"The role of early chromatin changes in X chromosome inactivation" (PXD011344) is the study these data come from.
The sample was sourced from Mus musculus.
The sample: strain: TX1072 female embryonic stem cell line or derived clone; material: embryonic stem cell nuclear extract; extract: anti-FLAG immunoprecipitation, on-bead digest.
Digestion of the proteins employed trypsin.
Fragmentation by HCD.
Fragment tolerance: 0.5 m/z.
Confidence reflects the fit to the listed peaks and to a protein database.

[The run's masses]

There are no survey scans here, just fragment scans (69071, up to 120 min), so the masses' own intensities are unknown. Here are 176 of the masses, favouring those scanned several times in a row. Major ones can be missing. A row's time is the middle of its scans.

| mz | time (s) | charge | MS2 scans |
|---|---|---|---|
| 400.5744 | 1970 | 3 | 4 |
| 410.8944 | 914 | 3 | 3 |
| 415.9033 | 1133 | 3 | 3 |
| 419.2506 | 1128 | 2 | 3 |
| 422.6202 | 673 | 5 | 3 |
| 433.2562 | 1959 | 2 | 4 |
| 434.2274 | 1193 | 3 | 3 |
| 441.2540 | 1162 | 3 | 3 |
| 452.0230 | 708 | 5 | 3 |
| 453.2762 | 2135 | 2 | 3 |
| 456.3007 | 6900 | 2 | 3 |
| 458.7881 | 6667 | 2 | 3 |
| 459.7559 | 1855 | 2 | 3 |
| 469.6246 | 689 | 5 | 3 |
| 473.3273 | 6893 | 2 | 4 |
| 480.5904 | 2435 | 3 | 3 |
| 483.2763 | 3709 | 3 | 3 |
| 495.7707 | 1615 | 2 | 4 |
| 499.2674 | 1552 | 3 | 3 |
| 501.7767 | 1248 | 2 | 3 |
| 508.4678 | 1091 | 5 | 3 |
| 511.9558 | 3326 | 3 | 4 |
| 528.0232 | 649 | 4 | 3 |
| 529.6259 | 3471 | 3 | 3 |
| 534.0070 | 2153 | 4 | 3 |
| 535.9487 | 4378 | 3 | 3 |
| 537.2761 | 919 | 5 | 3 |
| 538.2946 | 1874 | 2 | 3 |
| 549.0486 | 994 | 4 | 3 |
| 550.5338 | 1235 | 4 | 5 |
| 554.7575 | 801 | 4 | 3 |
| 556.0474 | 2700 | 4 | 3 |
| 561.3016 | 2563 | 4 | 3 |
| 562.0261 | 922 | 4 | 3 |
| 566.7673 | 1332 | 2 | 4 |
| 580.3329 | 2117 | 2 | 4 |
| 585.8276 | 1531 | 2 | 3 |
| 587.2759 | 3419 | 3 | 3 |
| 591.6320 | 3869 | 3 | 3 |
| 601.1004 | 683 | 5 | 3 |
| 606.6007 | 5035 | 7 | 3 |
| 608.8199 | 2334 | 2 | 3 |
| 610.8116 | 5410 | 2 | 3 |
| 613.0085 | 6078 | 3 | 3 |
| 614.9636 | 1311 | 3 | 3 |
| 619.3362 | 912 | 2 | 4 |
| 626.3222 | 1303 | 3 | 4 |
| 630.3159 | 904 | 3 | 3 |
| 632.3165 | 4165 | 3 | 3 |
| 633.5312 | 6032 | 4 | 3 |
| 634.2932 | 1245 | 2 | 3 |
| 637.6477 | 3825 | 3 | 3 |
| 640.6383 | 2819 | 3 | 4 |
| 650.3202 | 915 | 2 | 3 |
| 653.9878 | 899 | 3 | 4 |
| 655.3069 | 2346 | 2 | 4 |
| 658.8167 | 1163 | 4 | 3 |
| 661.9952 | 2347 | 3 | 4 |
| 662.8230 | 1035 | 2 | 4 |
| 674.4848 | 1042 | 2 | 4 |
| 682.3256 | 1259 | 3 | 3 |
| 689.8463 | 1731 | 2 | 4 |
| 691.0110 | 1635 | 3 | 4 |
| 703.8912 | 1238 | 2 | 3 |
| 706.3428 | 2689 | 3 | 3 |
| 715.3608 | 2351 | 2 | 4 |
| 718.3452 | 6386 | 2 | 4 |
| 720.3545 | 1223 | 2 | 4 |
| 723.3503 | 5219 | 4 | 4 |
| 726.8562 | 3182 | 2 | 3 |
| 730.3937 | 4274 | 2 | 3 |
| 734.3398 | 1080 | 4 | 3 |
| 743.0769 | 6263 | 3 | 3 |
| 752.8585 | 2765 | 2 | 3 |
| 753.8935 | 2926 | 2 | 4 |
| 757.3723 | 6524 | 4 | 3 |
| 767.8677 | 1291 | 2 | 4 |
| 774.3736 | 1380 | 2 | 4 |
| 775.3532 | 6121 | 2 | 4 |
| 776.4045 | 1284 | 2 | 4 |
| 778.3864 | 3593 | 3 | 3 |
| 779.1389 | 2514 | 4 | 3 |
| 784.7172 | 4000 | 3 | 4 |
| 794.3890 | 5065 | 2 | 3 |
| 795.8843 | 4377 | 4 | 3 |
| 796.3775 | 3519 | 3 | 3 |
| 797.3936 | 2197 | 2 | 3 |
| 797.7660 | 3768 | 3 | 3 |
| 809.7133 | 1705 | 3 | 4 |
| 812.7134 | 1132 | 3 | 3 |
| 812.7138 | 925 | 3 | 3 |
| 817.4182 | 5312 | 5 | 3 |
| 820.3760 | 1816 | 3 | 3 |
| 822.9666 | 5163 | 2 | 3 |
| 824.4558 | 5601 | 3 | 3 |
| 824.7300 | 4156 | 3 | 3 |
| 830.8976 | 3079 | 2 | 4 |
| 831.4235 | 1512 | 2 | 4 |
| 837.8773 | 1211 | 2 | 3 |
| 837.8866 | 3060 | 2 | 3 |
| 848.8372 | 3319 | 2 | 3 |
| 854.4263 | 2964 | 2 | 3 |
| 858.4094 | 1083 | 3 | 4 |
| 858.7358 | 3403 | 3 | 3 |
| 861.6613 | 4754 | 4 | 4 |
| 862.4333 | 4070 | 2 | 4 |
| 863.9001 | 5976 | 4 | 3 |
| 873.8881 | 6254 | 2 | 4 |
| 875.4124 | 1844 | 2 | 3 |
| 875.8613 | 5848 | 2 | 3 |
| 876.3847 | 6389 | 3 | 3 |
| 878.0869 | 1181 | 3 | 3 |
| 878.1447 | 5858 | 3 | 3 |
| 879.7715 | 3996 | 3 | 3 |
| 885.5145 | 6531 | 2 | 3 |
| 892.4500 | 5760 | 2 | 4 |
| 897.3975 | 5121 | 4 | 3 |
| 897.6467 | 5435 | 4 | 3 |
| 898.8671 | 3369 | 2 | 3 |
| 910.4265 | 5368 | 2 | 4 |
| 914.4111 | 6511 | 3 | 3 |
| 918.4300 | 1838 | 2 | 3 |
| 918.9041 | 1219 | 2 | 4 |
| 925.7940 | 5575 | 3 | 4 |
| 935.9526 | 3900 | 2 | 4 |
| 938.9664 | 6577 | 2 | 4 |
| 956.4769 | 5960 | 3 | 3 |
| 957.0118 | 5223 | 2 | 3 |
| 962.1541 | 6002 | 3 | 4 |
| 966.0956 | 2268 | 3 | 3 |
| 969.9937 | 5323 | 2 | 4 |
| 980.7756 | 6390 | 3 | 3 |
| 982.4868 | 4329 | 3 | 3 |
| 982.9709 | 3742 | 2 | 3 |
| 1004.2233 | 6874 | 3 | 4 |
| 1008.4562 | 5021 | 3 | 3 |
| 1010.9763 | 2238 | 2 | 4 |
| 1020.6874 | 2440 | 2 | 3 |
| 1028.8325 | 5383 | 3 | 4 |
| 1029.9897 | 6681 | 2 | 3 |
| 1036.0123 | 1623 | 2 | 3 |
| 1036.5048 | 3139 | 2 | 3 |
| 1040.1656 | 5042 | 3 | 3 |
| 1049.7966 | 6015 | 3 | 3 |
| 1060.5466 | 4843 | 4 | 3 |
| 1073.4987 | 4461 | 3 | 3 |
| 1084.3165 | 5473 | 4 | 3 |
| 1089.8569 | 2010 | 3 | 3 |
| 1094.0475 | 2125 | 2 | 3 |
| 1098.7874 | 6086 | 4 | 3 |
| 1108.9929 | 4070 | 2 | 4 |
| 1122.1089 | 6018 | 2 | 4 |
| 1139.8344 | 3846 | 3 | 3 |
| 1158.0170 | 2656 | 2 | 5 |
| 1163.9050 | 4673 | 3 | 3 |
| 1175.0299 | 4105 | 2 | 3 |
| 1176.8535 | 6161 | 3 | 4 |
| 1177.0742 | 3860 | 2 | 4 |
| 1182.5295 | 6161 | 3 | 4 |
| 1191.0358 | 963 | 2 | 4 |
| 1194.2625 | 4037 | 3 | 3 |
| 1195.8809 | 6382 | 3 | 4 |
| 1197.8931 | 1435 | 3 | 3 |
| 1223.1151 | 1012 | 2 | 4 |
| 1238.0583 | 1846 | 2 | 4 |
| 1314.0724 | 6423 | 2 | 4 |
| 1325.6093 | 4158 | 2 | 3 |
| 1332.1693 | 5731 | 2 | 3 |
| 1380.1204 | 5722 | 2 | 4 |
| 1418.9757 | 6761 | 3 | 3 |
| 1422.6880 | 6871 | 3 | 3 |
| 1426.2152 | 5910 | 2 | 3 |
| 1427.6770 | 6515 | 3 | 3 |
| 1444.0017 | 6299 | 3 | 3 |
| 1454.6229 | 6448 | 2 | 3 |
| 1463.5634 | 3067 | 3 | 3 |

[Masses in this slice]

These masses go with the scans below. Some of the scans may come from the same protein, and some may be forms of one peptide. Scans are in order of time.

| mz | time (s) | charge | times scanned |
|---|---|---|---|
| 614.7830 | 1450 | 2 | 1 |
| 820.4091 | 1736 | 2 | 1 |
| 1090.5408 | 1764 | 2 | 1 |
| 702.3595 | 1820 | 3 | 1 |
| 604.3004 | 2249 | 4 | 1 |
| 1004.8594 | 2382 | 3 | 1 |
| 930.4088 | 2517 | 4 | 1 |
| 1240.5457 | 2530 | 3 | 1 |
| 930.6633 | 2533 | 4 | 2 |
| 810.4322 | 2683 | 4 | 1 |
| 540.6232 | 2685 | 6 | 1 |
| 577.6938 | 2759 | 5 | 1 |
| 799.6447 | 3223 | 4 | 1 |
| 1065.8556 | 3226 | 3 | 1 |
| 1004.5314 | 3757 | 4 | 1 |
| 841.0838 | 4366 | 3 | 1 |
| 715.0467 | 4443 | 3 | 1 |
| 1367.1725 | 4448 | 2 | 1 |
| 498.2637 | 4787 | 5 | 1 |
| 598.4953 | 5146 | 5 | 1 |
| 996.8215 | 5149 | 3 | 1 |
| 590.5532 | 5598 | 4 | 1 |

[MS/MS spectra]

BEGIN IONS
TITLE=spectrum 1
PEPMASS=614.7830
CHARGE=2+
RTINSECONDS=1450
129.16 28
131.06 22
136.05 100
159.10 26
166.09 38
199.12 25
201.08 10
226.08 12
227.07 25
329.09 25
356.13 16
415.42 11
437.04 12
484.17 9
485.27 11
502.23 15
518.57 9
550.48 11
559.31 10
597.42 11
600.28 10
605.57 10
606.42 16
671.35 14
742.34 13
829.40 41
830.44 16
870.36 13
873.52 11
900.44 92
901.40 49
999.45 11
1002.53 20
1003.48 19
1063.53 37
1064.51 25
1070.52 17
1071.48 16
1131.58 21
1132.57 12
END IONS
Suggested sequence: SAAEARQDAYF
Confidence: 99%
Fragment annotation: a2 (131.06) | Y immonium (136.05) | b2 (159.10) | y1 (166.09) | y2 (329.09) | b8++ (415.42) | b8 (829.40) | b8 isotope (830.44) | y7 (870.36) | b9 (900.44) | b9 isotope (901.40) | y8 (999.45) | b10 (1063.53) | b10 isotope (1064.51) | y9 (1070.52)

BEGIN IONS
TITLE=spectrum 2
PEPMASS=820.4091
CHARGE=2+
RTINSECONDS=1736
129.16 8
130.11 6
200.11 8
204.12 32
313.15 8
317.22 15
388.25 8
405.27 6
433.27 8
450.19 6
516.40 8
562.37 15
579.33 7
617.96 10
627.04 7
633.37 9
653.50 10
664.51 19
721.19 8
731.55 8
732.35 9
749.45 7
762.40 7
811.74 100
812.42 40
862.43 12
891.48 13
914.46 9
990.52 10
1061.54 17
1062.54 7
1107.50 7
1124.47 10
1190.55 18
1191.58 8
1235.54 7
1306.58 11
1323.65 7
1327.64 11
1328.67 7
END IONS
Suggested sequence: QALHEAVEMDQAIGK
Confidence: 99%
Fragment annotation: y1-H2O (129.16) | b2 (200.11) | y2 (204.12) | b3 (313.15) | y3 (317.22) | y4 (388.25) | b4-NH3 (433.27) | b4 (450.19) | y5 (516.40) | b5-NH3 (562.37) | b5 (579.33) | b11-H2O++ (617.96) | b6-NH3 (633.37) | y12++ (664.51) | y13++ (721.19) | b7-H2O (731.55) | b7-NH3 (732.35) | b7 (749.45) | y7 (762.40) | parent-H2O++ (811.74) | y8 (891.48) | y9 (990.52) | y10 (1061.54) | y10 isotope (1062.54) | b10-NH3 (1107.50) | b10 (1124.47) | y11 (1190.55) | y11 isotope (1191.58) | b11-NH3 (1235.54) | b12-NH3 (1306.58) | b12 (1323.65) | y12 (1327.64) | y12 isotope (1328.67)

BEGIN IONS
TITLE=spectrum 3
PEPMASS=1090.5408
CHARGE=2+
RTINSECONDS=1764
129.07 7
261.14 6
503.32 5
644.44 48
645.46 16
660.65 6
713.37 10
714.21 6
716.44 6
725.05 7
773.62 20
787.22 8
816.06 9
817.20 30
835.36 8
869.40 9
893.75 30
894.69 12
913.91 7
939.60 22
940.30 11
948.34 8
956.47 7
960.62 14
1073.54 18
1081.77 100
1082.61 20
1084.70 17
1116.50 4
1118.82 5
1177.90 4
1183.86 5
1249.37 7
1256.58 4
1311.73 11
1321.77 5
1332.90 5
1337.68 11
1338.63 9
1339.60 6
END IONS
Suggested sequence: ESLCDSPHQNLSRPLLENK
Confidence: 99%
Fragment annotation: y1-H2O (129.07) | y2 (261.14) | y4 (503.32) | y6 (713.37) | y12++ (725.05) | y13++ (773.62) | y14++ (817.20) | b8 or y7 (869.40) | y8-NH3 (939.60) | y8 (956.47) | b17++ (960.62) | parent-H2O++ (1081.77) | y10 (1183.86) | y11 (1311.73)

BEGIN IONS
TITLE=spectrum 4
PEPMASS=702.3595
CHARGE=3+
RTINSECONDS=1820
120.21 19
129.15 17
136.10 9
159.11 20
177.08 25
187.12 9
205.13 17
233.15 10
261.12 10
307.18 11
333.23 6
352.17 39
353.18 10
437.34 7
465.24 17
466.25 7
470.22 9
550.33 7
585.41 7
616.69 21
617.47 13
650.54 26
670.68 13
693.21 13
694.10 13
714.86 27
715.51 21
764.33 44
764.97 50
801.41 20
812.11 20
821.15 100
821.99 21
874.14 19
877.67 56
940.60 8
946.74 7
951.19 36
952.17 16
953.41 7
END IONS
Suggested sequence: GFFLLVEGGRIDHGHHEGK
Confidence: 99%
Fragment annotation: F immonium (120.21) | y1-H2O (129.15) | a2 (177.08) | b2-H2O or y2-NH3 (187.12) | b2 (205.13) | b4++ (233.15) | y3 (333.23) | b3 (352.17) | b3 isotope (353.18) | a4 (437.34) | b4 (465.24) | b4 isotope (466.25) | y4 (470.22) | a5 (550.33) | y12++ (650.54) | y13++ (714.86) | y14++ (764.33) | y7 (801.41) | y15-H2O++ (812.11) | y15++ (821.15) | y16++ (877.67) | y17++ (951.19)

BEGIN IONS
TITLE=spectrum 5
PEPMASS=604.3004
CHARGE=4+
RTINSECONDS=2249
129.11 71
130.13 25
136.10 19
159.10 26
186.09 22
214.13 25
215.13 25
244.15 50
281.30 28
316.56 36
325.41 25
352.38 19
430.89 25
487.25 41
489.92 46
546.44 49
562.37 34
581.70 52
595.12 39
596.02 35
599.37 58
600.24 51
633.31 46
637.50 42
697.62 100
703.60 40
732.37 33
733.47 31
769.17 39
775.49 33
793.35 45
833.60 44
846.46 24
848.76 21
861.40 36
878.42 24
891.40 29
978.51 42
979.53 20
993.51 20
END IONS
Suggested sequence: QALHEAVEMDQAIGKAGAMTSQK
Confidence: 90%
Fragment annotation: y1-H2O (129.11) | b5-H2O++ (281.30) | y13+++ or b8-H2O++ (430.89) | y10++ (489.92) | y11++ (546.44) | y12++ (581.70) | y14++ (703.60) | y15++ (769.17) | y8 (793.35) | y16++ (833.60) | b8 (878.42) | y10 (978.51) | y10 isotope (979.53)

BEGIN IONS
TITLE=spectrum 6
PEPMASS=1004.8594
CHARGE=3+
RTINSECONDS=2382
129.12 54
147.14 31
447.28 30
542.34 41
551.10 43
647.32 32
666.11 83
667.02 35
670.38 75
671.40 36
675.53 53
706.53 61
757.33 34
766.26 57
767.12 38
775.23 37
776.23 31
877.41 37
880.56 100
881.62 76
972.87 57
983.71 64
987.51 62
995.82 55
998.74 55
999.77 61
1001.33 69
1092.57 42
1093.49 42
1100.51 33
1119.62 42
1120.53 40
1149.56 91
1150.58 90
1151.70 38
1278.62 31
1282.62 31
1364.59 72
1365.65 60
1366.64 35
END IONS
Suggested sequence: KGTGVVQPLPAAQTVTVSQGSQTEAESAAAK via the M+1 peak
Confidence: 75%
Next best: KGTGVVQPLPAAQTVTVSQ[Deamidated]GSQTEAESAAAK (confidence 5%)
Fragment annotation, taking the likeliest candidate: y1-H2O (129.12) | y1 (147.14) | y5 (447.28) | b6 (542.34) | y7 (647.32) | b7 (670.38) | b7 isotope (671.40) | b16++ (775.23) | y9 (877.41) | b9 (880.56) | parent-H2O+++ (998.74) | y11 (1092.57) | b12 (1119.62) | y12 (1149.56) | y14 (1364.59) | y14 isotope (1365.65)

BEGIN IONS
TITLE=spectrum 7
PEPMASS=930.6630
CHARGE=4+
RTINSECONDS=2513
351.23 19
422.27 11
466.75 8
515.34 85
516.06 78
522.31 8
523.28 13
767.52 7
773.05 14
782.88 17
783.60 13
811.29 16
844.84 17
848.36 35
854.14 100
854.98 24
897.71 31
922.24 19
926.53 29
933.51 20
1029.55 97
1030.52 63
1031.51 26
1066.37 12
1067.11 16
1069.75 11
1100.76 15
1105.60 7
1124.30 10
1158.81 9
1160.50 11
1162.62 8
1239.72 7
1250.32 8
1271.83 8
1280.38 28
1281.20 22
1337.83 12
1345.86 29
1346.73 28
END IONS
Suggested sequence: VNHATPSAAYAHSADRDWYSDNEMPPEALSQGCK via the M+1 peak
Confidence: 80%
Next best: VNHATPSAAYAHSADRDWYSDN[Deamidated]EMPPEALSQGCK (confidence 5%)
The 1 Da shift has two readings: isotope or deamidation.
Fragment annotation, taking the likeliest candidate: b3 (351.23) | b4 (422.27) | y9++ (466.75) | y10++ (515.34) | y5 (522.31) | b5 (523.28) | b21+++ (773.05) | b23+++ (854.14) | b24+++ (897.71) | y10 (1029.55) | y10 isotope (1030.52) | y29+++ or b11-NH3 (1066.37) | b21++ (1158.81) | y11 (1160.50) | y22++ (1250.32) | b23++ (1280.38) | b24++ (1345.86)

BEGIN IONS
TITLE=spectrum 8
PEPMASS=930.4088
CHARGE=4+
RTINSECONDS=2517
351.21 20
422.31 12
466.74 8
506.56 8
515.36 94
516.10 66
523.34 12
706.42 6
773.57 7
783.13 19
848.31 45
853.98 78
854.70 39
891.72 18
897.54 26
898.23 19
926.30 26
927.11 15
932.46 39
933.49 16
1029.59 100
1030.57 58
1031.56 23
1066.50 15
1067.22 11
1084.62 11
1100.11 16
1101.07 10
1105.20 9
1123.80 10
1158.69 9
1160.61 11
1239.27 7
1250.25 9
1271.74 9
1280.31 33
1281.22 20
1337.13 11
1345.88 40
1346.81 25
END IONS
Suggested sequence: VNHATPSAAYAHSADRDWYSDNEMPPEALSQGCK
Confidence: 90%
Fragment annotation: b3 (351.21) | b4 (422.31) | y9++ (466.74) | y10++ (515.36) | b5 (523.34) | y7 (706.42) | b23+++ (853.98) | parent-H2O++++ (926.30) | y9 (932.46) | y9 isotope (933.49) | y10 (1029.59) | y10 isotope (1030.57) | y30+++ (1100.11) | y31+++ (1123.80) | b21++ (1158.69) | y11 (1160.61) | y22++ (1250.25) | b23++ (1280.31) | b24++ (1345.88)

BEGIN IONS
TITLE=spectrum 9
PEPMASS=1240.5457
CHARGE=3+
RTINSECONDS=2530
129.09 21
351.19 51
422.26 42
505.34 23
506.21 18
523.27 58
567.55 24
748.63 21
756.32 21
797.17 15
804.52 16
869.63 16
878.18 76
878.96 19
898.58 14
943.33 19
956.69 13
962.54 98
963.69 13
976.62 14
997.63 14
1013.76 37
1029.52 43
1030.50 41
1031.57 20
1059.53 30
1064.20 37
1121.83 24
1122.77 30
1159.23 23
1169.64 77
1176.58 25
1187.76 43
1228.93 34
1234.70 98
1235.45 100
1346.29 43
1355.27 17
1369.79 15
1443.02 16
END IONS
Suggested sequence: unknown

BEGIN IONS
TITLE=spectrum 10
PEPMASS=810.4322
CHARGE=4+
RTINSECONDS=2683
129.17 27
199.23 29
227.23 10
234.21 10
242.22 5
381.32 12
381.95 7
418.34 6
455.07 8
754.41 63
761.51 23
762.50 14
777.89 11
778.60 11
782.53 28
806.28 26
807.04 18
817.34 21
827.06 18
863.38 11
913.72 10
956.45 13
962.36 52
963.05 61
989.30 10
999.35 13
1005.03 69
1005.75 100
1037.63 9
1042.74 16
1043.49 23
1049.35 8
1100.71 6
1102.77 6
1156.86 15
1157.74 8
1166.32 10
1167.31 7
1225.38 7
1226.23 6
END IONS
Suggested sequence: ILKGQLHHNTGEETRLEMDKFPFVALSK
Confidence: 90%
Fragment annotation: y1-H2O (129.17) | a2 (199.23) | b2 (227.23) | y2 (234.21) | y7++ (381.32) | y4 (418.34) | y8++ (455.07) | y7 (761.51) | y7 isotope (762.50) | b20+++ (777.89) | parent-H2O++++ (806.28) | y21+++ (817.34) | b21+++ (827.06) | y16++ or y25-H2O+++ (956.45) | y25+++ (962.36) | y26+++ (1005.03) | y27+++ (1042.74) | y18++ (1049.35) | y20++ (1156.86) | b20++ (1166.32) | y21++ (1225.38)

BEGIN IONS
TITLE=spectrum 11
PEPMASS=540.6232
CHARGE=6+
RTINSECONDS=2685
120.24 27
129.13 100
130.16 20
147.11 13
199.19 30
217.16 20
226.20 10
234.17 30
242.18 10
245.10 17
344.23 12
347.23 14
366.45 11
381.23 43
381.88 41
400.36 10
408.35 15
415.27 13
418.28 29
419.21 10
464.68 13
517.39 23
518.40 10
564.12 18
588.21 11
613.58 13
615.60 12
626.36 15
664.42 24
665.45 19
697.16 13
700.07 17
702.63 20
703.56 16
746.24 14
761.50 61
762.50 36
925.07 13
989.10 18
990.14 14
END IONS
Same neutral mass as scan 10, at another charge and at about the same time. The peaks in common include scan 10's y2, y4, y7 and y7++.
Suggested sequence: ILKGQLHHNTGEETRLEMDKFPFVALSK
Confidence: 90%
Fragment annotation: F immonium (120.24) | y1-H2O (129.13) | y1 (147.11) | a2 (199.19) | y2-NH3 (217.16) | y2 (234.17) | y3 (347.23) | y7++ (381.23) | y4-H2O (400.36) | y4 (418.28) | y4 isotope (419.21) | y5 (517.39) | y5 isotope (518.40) | y6 (664.42) | y7 (761.50) | y7 isotope (762.50)

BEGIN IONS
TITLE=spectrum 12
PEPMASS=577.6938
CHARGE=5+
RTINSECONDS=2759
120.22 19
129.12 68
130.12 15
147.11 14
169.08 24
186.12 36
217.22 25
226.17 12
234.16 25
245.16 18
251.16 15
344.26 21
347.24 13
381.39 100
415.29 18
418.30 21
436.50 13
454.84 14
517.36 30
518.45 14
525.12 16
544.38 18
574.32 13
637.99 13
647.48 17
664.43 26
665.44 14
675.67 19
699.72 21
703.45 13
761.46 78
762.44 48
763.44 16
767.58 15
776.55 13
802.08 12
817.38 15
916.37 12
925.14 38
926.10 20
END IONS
Compared with scan 11, this peptide measures about 354.26 Da lighter. Recurring here: scan 11's y1, y2, y3, y4, y5, y6, y7 and y7++.
Suggested sequence: GQLHHNTGEETRLEMDKFPFVALSK
Confidence: 99%
Fragment annotation: F immonium (120.22) | y1-H2O (129.12) | y1 (147.11) | b2-NH3 (169.08) | b2 (186.12) | y2 (234.16) | b6++ (344.26) | y3 (347.24) | y7++ (381.39) | y4 (418.30) | y5 (517.36) | parent-H2O^5 (574.32) | y16+++ (637.99) | y6 (664.43) | y6 isotope (665.44) | y18+++ (699.72) | y7 (761.46) | y7 isotope (762.44) | b14++ (802.08) | b16++ (925.14)

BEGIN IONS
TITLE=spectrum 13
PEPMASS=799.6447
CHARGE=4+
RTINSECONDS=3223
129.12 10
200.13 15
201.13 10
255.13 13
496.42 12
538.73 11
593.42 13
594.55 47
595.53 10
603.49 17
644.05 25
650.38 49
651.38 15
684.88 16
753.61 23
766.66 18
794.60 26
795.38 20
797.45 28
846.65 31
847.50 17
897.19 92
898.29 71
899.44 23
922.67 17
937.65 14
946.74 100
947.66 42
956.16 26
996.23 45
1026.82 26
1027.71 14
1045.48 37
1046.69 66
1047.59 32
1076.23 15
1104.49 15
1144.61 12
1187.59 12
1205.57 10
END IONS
Suggested sequence: AGAMTSQKDTLTVVTADHSHVFTFGGYTPR
Confidence: 99%
Fragment annotation: b2 (129.12) | b3 (200.13) | y2-NH3 (255.13) | b10++ (496.42) | y5 (593.42) | b12++ (603.49) | y6 (650.38) | y6 isotope (651.38) | y12++ or b20+++ (684.88) | y7 (797.45) | y15++ (846.65) | y16++ (897.19) | y17-H2O++ (937.65) | y17++ (946.74) | y26+++ (956.16) | y18++ (996.23) | b20++ (1026.82) | y9 (1045.48) | y19++ (1046.69) | b21++ (1076.23) | b11 (1104.49) | y10 (1144.61) | b12-H2O (1187.59) | b12 (1205.57)

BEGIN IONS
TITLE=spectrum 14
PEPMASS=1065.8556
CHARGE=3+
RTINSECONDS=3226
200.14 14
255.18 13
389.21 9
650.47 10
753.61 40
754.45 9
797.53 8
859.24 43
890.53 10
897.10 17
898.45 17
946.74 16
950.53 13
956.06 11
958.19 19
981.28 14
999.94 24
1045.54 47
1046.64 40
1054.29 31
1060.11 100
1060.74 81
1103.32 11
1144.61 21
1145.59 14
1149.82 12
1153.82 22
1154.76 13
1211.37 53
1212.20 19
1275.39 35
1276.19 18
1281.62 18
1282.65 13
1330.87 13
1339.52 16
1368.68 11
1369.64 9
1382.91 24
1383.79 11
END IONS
Same neutral mass as scan 13, in a different charge state and at about the same time. Shared peaks include scan 13's b3, y6, y7, y9, y10, y16++, y17++ and y26+++.
Suggested sequence: AGAMTSQKDTLTVVTADHSHVFTFGGYTPR
Confidence: 99%
Fragment annotation: b3 (200.14) | y2-NH3 (255.18) | y6 (650.47) | y7 (797.53) | b9 (890.53) | y16++ (897.10) | y8 (898.45) | y17++ (946.74) | y26+++ (956.06) | b19++ (958.19) | y9 (1045.54) | parent-H2O+++ (1060.11) | y20++ (1103.32) | y10 (1144.61) | y10 isotope (1145.59) | b22++ (1149.82) | y21++ (1153.82) | y22++ (1211.37) | y23++ (1275.39) | y11 (1281.62) | y11 isotope (1282.65) | y24++ (1339.52) | y12 (1368.68) | y12 isotope (1369.64) | y25++ (1382.91)

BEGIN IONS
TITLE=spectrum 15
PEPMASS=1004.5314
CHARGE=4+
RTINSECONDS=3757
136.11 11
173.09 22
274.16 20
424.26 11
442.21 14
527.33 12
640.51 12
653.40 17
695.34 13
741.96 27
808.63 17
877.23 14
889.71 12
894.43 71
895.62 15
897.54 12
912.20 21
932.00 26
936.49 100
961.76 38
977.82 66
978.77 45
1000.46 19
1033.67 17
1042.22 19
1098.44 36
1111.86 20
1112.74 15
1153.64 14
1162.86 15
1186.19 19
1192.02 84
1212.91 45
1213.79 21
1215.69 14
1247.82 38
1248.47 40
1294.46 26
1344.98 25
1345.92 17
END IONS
Suggested sequence: TATPAPSQTLISSATYTQIQPHSLIQQQQQ[Deamidated]IHLQQK
Confidence: 15%
Next best: TATPAPSQTLISSATYTQIQPHSLIQQ[Deamidated]QQQIHLQQK (confidence 15%); TATPAPSQTLISSATYTQIQPHSLIQQQ[Deamidated]QQIHLQQK (confidence 10%); TATPAPSQTLISSATYTQIQPHSLIQQQQ[Deamidated]QIHLQQK (confidence 10%)
The doubt is over which residue is modified.
Fragment annotation, taking the likeliest candidate: Y immonium (136.11) | b2 (173.09) | b3 (274.16) | b5-H2O (424.26) | b5 (442.21) | y10++ (640.51) | y5 (653.40) | y22+++ (897.54) | y17++ (1042.22) | y18++ (1098.44) | y19-H2O++ or y30-H2O+++ (1153.64) | y19++ (1162.86) | b23++ or y31+++ (1192.02) | y20++ (1212.91) | y32+++ (1215.69) | b24++ (1248.47) | y21++ (1294.46) | y22++ (1344.98)

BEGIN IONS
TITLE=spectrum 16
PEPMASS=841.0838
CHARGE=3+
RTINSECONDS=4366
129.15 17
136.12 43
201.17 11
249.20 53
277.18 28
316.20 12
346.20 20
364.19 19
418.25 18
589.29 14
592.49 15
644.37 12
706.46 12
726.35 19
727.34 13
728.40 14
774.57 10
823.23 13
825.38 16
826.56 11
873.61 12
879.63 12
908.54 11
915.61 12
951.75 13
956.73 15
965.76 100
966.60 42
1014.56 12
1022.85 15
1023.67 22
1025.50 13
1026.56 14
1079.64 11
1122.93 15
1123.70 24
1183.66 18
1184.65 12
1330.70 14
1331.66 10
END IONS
Suggested sequence: IYSLDPSTQWFSATVVHGNPSSK
Confidence: 99%
Fragment annotation: y1-H2O (129.15) | Y immonium (136.12) | a2 (249.20) | b2 (277.18) | b3-H2O (346.20) | b3 (364.19) | y4 (418.25) | y6 (589.29) | y12++ (592.49) | y18+++ (644.37) | y7 (726.35) | y15++ (823.23) | y8 (825.38) | y16++ (873.61) | y18-H2O++ (956.73) | y18++ (965.76) | y19++ (1022.85) | y10 (1025.50) | y20++ (1079.64) | y21++ (1122.93) | y12 (1183.66) | y12 isotope (1184.65) | y13 (1330.70) | y13 isotope (1331.66)

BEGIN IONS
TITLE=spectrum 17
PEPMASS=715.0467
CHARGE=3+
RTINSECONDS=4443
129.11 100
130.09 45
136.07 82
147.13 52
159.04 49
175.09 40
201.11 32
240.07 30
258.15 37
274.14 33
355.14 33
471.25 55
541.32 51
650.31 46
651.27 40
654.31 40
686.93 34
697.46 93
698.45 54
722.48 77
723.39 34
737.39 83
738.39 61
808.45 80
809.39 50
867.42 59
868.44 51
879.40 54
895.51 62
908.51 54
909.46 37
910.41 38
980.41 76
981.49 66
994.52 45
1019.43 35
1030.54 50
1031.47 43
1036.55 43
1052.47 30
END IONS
Suggested sequence: KSPEVPEQVIQWPAIMYK
Confidence: 90%
Fragment annotation: y1-H2O (129.11) | Y immonium (136.07) | y1 (147.13) | W immonium (159.04) | b5 (541.32) | y6 (722.48) | y6 isotope (723.39) | b8 (895.51) | y7 (908.51) | y7 isotope (909.46) | b9 (994.52) | y8 (1036.55)

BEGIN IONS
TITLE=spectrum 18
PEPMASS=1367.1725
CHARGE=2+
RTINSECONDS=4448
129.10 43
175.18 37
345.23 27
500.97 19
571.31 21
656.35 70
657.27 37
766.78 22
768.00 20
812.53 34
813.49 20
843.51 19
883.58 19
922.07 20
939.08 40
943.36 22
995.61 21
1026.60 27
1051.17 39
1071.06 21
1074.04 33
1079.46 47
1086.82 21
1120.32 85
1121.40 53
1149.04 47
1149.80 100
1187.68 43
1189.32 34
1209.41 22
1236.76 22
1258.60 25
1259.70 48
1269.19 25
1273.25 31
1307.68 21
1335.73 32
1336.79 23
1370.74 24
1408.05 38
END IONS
Suggested sequence: TDKYGFLGGSQYSGSLESSIPVDVAR
Confidence: 60%
Fragment annotation: y1 (175.18) | b3 or y3 (345.23) | y6 (656.35) | y6 isotope (657.27) | y9 (943.36) | b10 (1026.60) | y25-H2O++ (1307.68)

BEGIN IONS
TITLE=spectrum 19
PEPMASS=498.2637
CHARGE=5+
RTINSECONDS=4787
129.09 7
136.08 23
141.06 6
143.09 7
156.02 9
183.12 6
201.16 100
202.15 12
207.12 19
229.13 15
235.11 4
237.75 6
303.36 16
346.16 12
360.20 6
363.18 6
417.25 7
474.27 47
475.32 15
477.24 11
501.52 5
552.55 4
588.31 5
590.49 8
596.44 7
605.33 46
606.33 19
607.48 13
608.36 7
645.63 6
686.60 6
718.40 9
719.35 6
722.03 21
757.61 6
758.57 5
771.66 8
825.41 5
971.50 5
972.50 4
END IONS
Suggested sequence: DIAYQLMHNIKDIDVIMGGGRK
Confidence: 90%
Fragment annotation: y1-H2O (129.09) | Y immonium (136.08) | a2 (201.16) | b2 (229.13) | y5++ (237.75) | y2 or y6++ (303.36) | y3 (360.20) | y4 (417.25) | y5 (474.27) | y5 isotope (475.32) | y6-NH3 (588.31) | y6 (605.33) | y6 isotope (606.33) | y7 (718.40) | b12++ (722.03) | b8 (972.50)

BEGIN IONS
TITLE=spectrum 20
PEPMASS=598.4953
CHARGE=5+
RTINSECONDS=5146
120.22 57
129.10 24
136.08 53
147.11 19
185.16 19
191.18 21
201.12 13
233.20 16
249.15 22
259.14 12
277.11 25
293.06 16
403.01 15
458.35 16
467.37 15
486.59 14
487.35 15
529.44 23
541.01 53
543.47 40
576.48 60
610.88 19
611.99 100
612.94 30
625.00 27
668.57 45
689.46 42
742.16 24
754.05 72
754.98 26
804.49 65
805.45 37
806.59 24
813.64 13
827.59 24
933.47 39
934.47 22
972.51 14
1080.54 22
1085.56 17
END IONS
Suggested sequence: KEDEKAAAEIYEEFLAAFEGSDGNKVK
Confidence: 99%
Fragment annotation: F immonium (120.22) | y1-H2O (129.10) | Y immonium (136.08) | y1 (147.11) | y8++ (403.01) | y9++ (467.37) | y10++ (541.01) | b10++ (543.47) | y11++ (576.48) | y12++ (611.99) | b11++ (625.00) | y13++ (668.57) | b12++ (689.46) | y14++ (742.16) | b13++ (754.05) | y8 (804.49) | y8 isotope (805.45) | b14++ (827.59) | y9 (933.47) | y9 isotope (934.47) | b9 (972.51) | y10 (1080.54) | b10 (1085.56)

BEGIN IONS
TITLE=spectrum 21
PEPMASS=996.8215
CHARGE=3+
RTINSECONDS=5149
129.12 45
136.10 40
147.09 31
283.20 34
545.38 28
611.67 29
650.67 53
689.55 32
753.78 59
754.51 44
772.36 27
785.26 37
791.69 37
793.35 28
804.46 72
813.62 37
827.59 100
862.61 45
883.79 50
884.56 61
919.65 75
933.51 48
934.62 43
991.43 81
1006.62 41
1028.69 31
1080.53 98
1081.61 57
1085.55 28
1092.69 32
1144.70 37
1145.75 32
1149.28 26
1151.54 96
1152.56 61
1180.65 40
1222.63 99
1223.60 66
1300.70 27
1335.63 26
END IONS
Same neutral mass as scan 20, in a different charge state and at about the same time. The peaks in common include scan 20's b12++, b13++, b14++, y1, y8, y9, y10 and y12++.
Suggested sequence: KEDEKAAAEIYEEFLAAFEGSDGNKVK
Confidence: 99%
Fragment annotation: y1-H2O (129.12) | Y immonium (136.10) | y1 (147.09) | y5 (545.38) | y12++ (611.67) | b12++ (689.55) | b13++ (753.78) | b7 (772.36) | y8 (804.46) | b14++ (827.59) | b15++ (883.79) | b16++ (919.65) | y9 (933.51) | b18++ (1028.69) | y10 (1080.53) | y10 isotope (1081.61) | b10 (1085.55) | y21++ (1144.70) | y11 (1151.54) | y11 isotope (1152.56) | y12 (1222.63) | y12 isotope (1223.60) | y13 (1335.63)

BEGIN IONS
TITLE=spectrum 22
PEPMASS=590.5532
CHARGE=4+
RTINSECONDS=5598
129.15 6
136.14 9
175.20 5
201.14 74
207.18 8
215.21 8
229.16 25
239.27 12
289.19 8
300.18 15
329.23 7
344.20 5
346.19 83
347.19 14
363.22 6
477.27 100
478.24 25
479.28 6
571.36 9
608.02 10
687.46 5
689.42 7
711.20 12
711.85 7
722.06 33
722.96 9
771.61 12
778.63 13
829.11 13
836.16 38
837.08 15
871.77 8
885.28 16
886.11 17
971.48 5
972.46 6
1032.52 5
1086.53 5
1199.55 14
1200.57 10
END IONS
Compared with scan 19, this peptide measures about 128.10 Da lighter. Recurring here: scan 19's b2, b8 and b12++. Shifted by that mass: that scan's y4 to 289.19 (y3 here), y5 to 346.19 (y4 here), y6 to 477.27 (y5 here).
Suggested sequence: DIAYQLMHNIKDIDVIMGGGR
Confidence: 99%
Fragment annotation: Y immonium (136.14) | y1 (175.20) | a2 (201.14) | y2-NH3 (215.21) | b2 (229.16) | y5++ (239.27) | y3 (289.19) | b3 (300.18) | y4-NH3 (329.23) | y4 (346.19) | y5 (477.27) | y5 isotope (478.24) | y7 (689.42) | y19+++ (711.20) | b12++ (722.06) | b13++ (778.63) | b14++ (836.16) | y16++ or b15++ (885.28) | b8 (972.46) | y10 (1032.52) | b9 (1086.53) | b10 (1199.55) | b10 isotope (1200.57)

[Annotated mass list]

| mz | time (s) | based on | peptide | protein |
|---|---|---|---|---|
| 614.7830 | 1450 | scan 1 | SAAEARQDAYF | Tbc1d10b |
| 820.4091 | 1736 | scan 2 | QALHEAVEMDQAIGK | Alpl |
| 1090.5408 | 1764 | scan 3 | ESLCDSPHQNLSRPLLENK | U2surp |
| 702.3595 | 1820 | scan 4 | GFFLLVEGGRIDHGHHEGK | Alpl |
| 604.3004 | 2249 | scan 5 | QALHEAVEMDQAIGKAGAMTSQK | Alpl |
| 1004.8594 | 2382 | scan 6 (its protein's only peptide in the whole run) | KGTGVVQPLPAAQTVTVSQGSQTEAESAAAK via the M+1 peak (uncertain) | Phc1, if the peptide is right (rests on one peptide) |
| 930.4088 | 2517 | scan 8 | VNHATPSAAYAHSADRDWYSDNEMPPEALSQGCK | Alpl |
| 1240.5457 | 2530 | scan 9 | not assigned | - |
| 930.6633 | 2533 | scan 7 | VNHATPSAAYAHSADRDWYSDNEMPPEALSQGCK via the M+1 peak (uncertain) | Alpl |
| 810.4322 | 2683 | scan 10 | ILKGQLHHNTGEETRLEMDKFPFVALSK | Alpl |
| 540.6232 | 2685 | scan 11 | ILKGQLHHNTGEETRLEMDKFPFVALSK | Alpl |
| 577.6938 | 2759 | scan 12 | GQLHHNTGEETRLEMDKFPFVALSK | Alpl |
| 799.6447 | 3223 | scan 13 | AGAMTSQKDTLTVVTADHSHVFTFGGYTPR | Alpl |
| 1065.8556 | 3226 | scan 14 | AGAMTSQKDTLTVVTADHSHVFTFGGYTPR | Alpl |
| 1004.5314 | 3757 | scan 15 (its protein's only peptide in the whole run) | TATPAPSQTLISSATYTQIQPHSLIQQQQQ[Deamidated]IHLQQK (only a guess) | Phc1, if the peptide is right (rests on one peptide) |
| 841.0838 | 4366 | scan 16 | IYSLDPSTQWFSATVVHGNPSSK | Kdm3a |
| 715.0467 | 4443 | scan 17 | KSPEVPEQVIQWPAIMYK | Kdm3a |
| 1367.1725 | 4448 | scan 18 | TDKYGFLGGSQYSGSLESSIPVDVAR (uncertain) | Tbc1d10b, if the peptide is right |
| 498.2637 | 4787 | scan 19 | DIAYQLMHNIKDIDVIMGGGRK | Alpl |
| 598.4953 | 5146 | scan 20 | KEDEKAAAEIYEEFLAAFEGSDGNKVK | U2surp |
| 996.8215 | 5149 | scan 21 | KEDEKAAAEIYEEFLAAFEGSDGNKVK | U2surp |
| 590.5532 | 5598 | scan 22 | DIAYQLMHNIKDIDVIMGGGR | Alpl |

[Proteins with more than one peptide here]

- Scans 2, 4, 5, 7, 8, 10, 11, 12, 13, 14, 19 and 22: 9 peptides of Alkaline phosphatase, tissue-nonspecific isozyme (Alpl, P09242). These scans cover residues 72-99, 169-224, 326-344 and 347-391 of its 524 residues.
- Scans 3, 20 and 21: 2 peptides of U2 snRNP-associated SURP motif-containing protein (U2surp, Q6NV83). These scans cover residues 62-80 and 107-133 of its 1029 residues.
- Scans 16 and 17: 2 peptides of Lysine-specific demethylase 3A (Kdm3a, Q6PCM1). These scans cover residues 100-117 and 197-219 of its 1323 residues.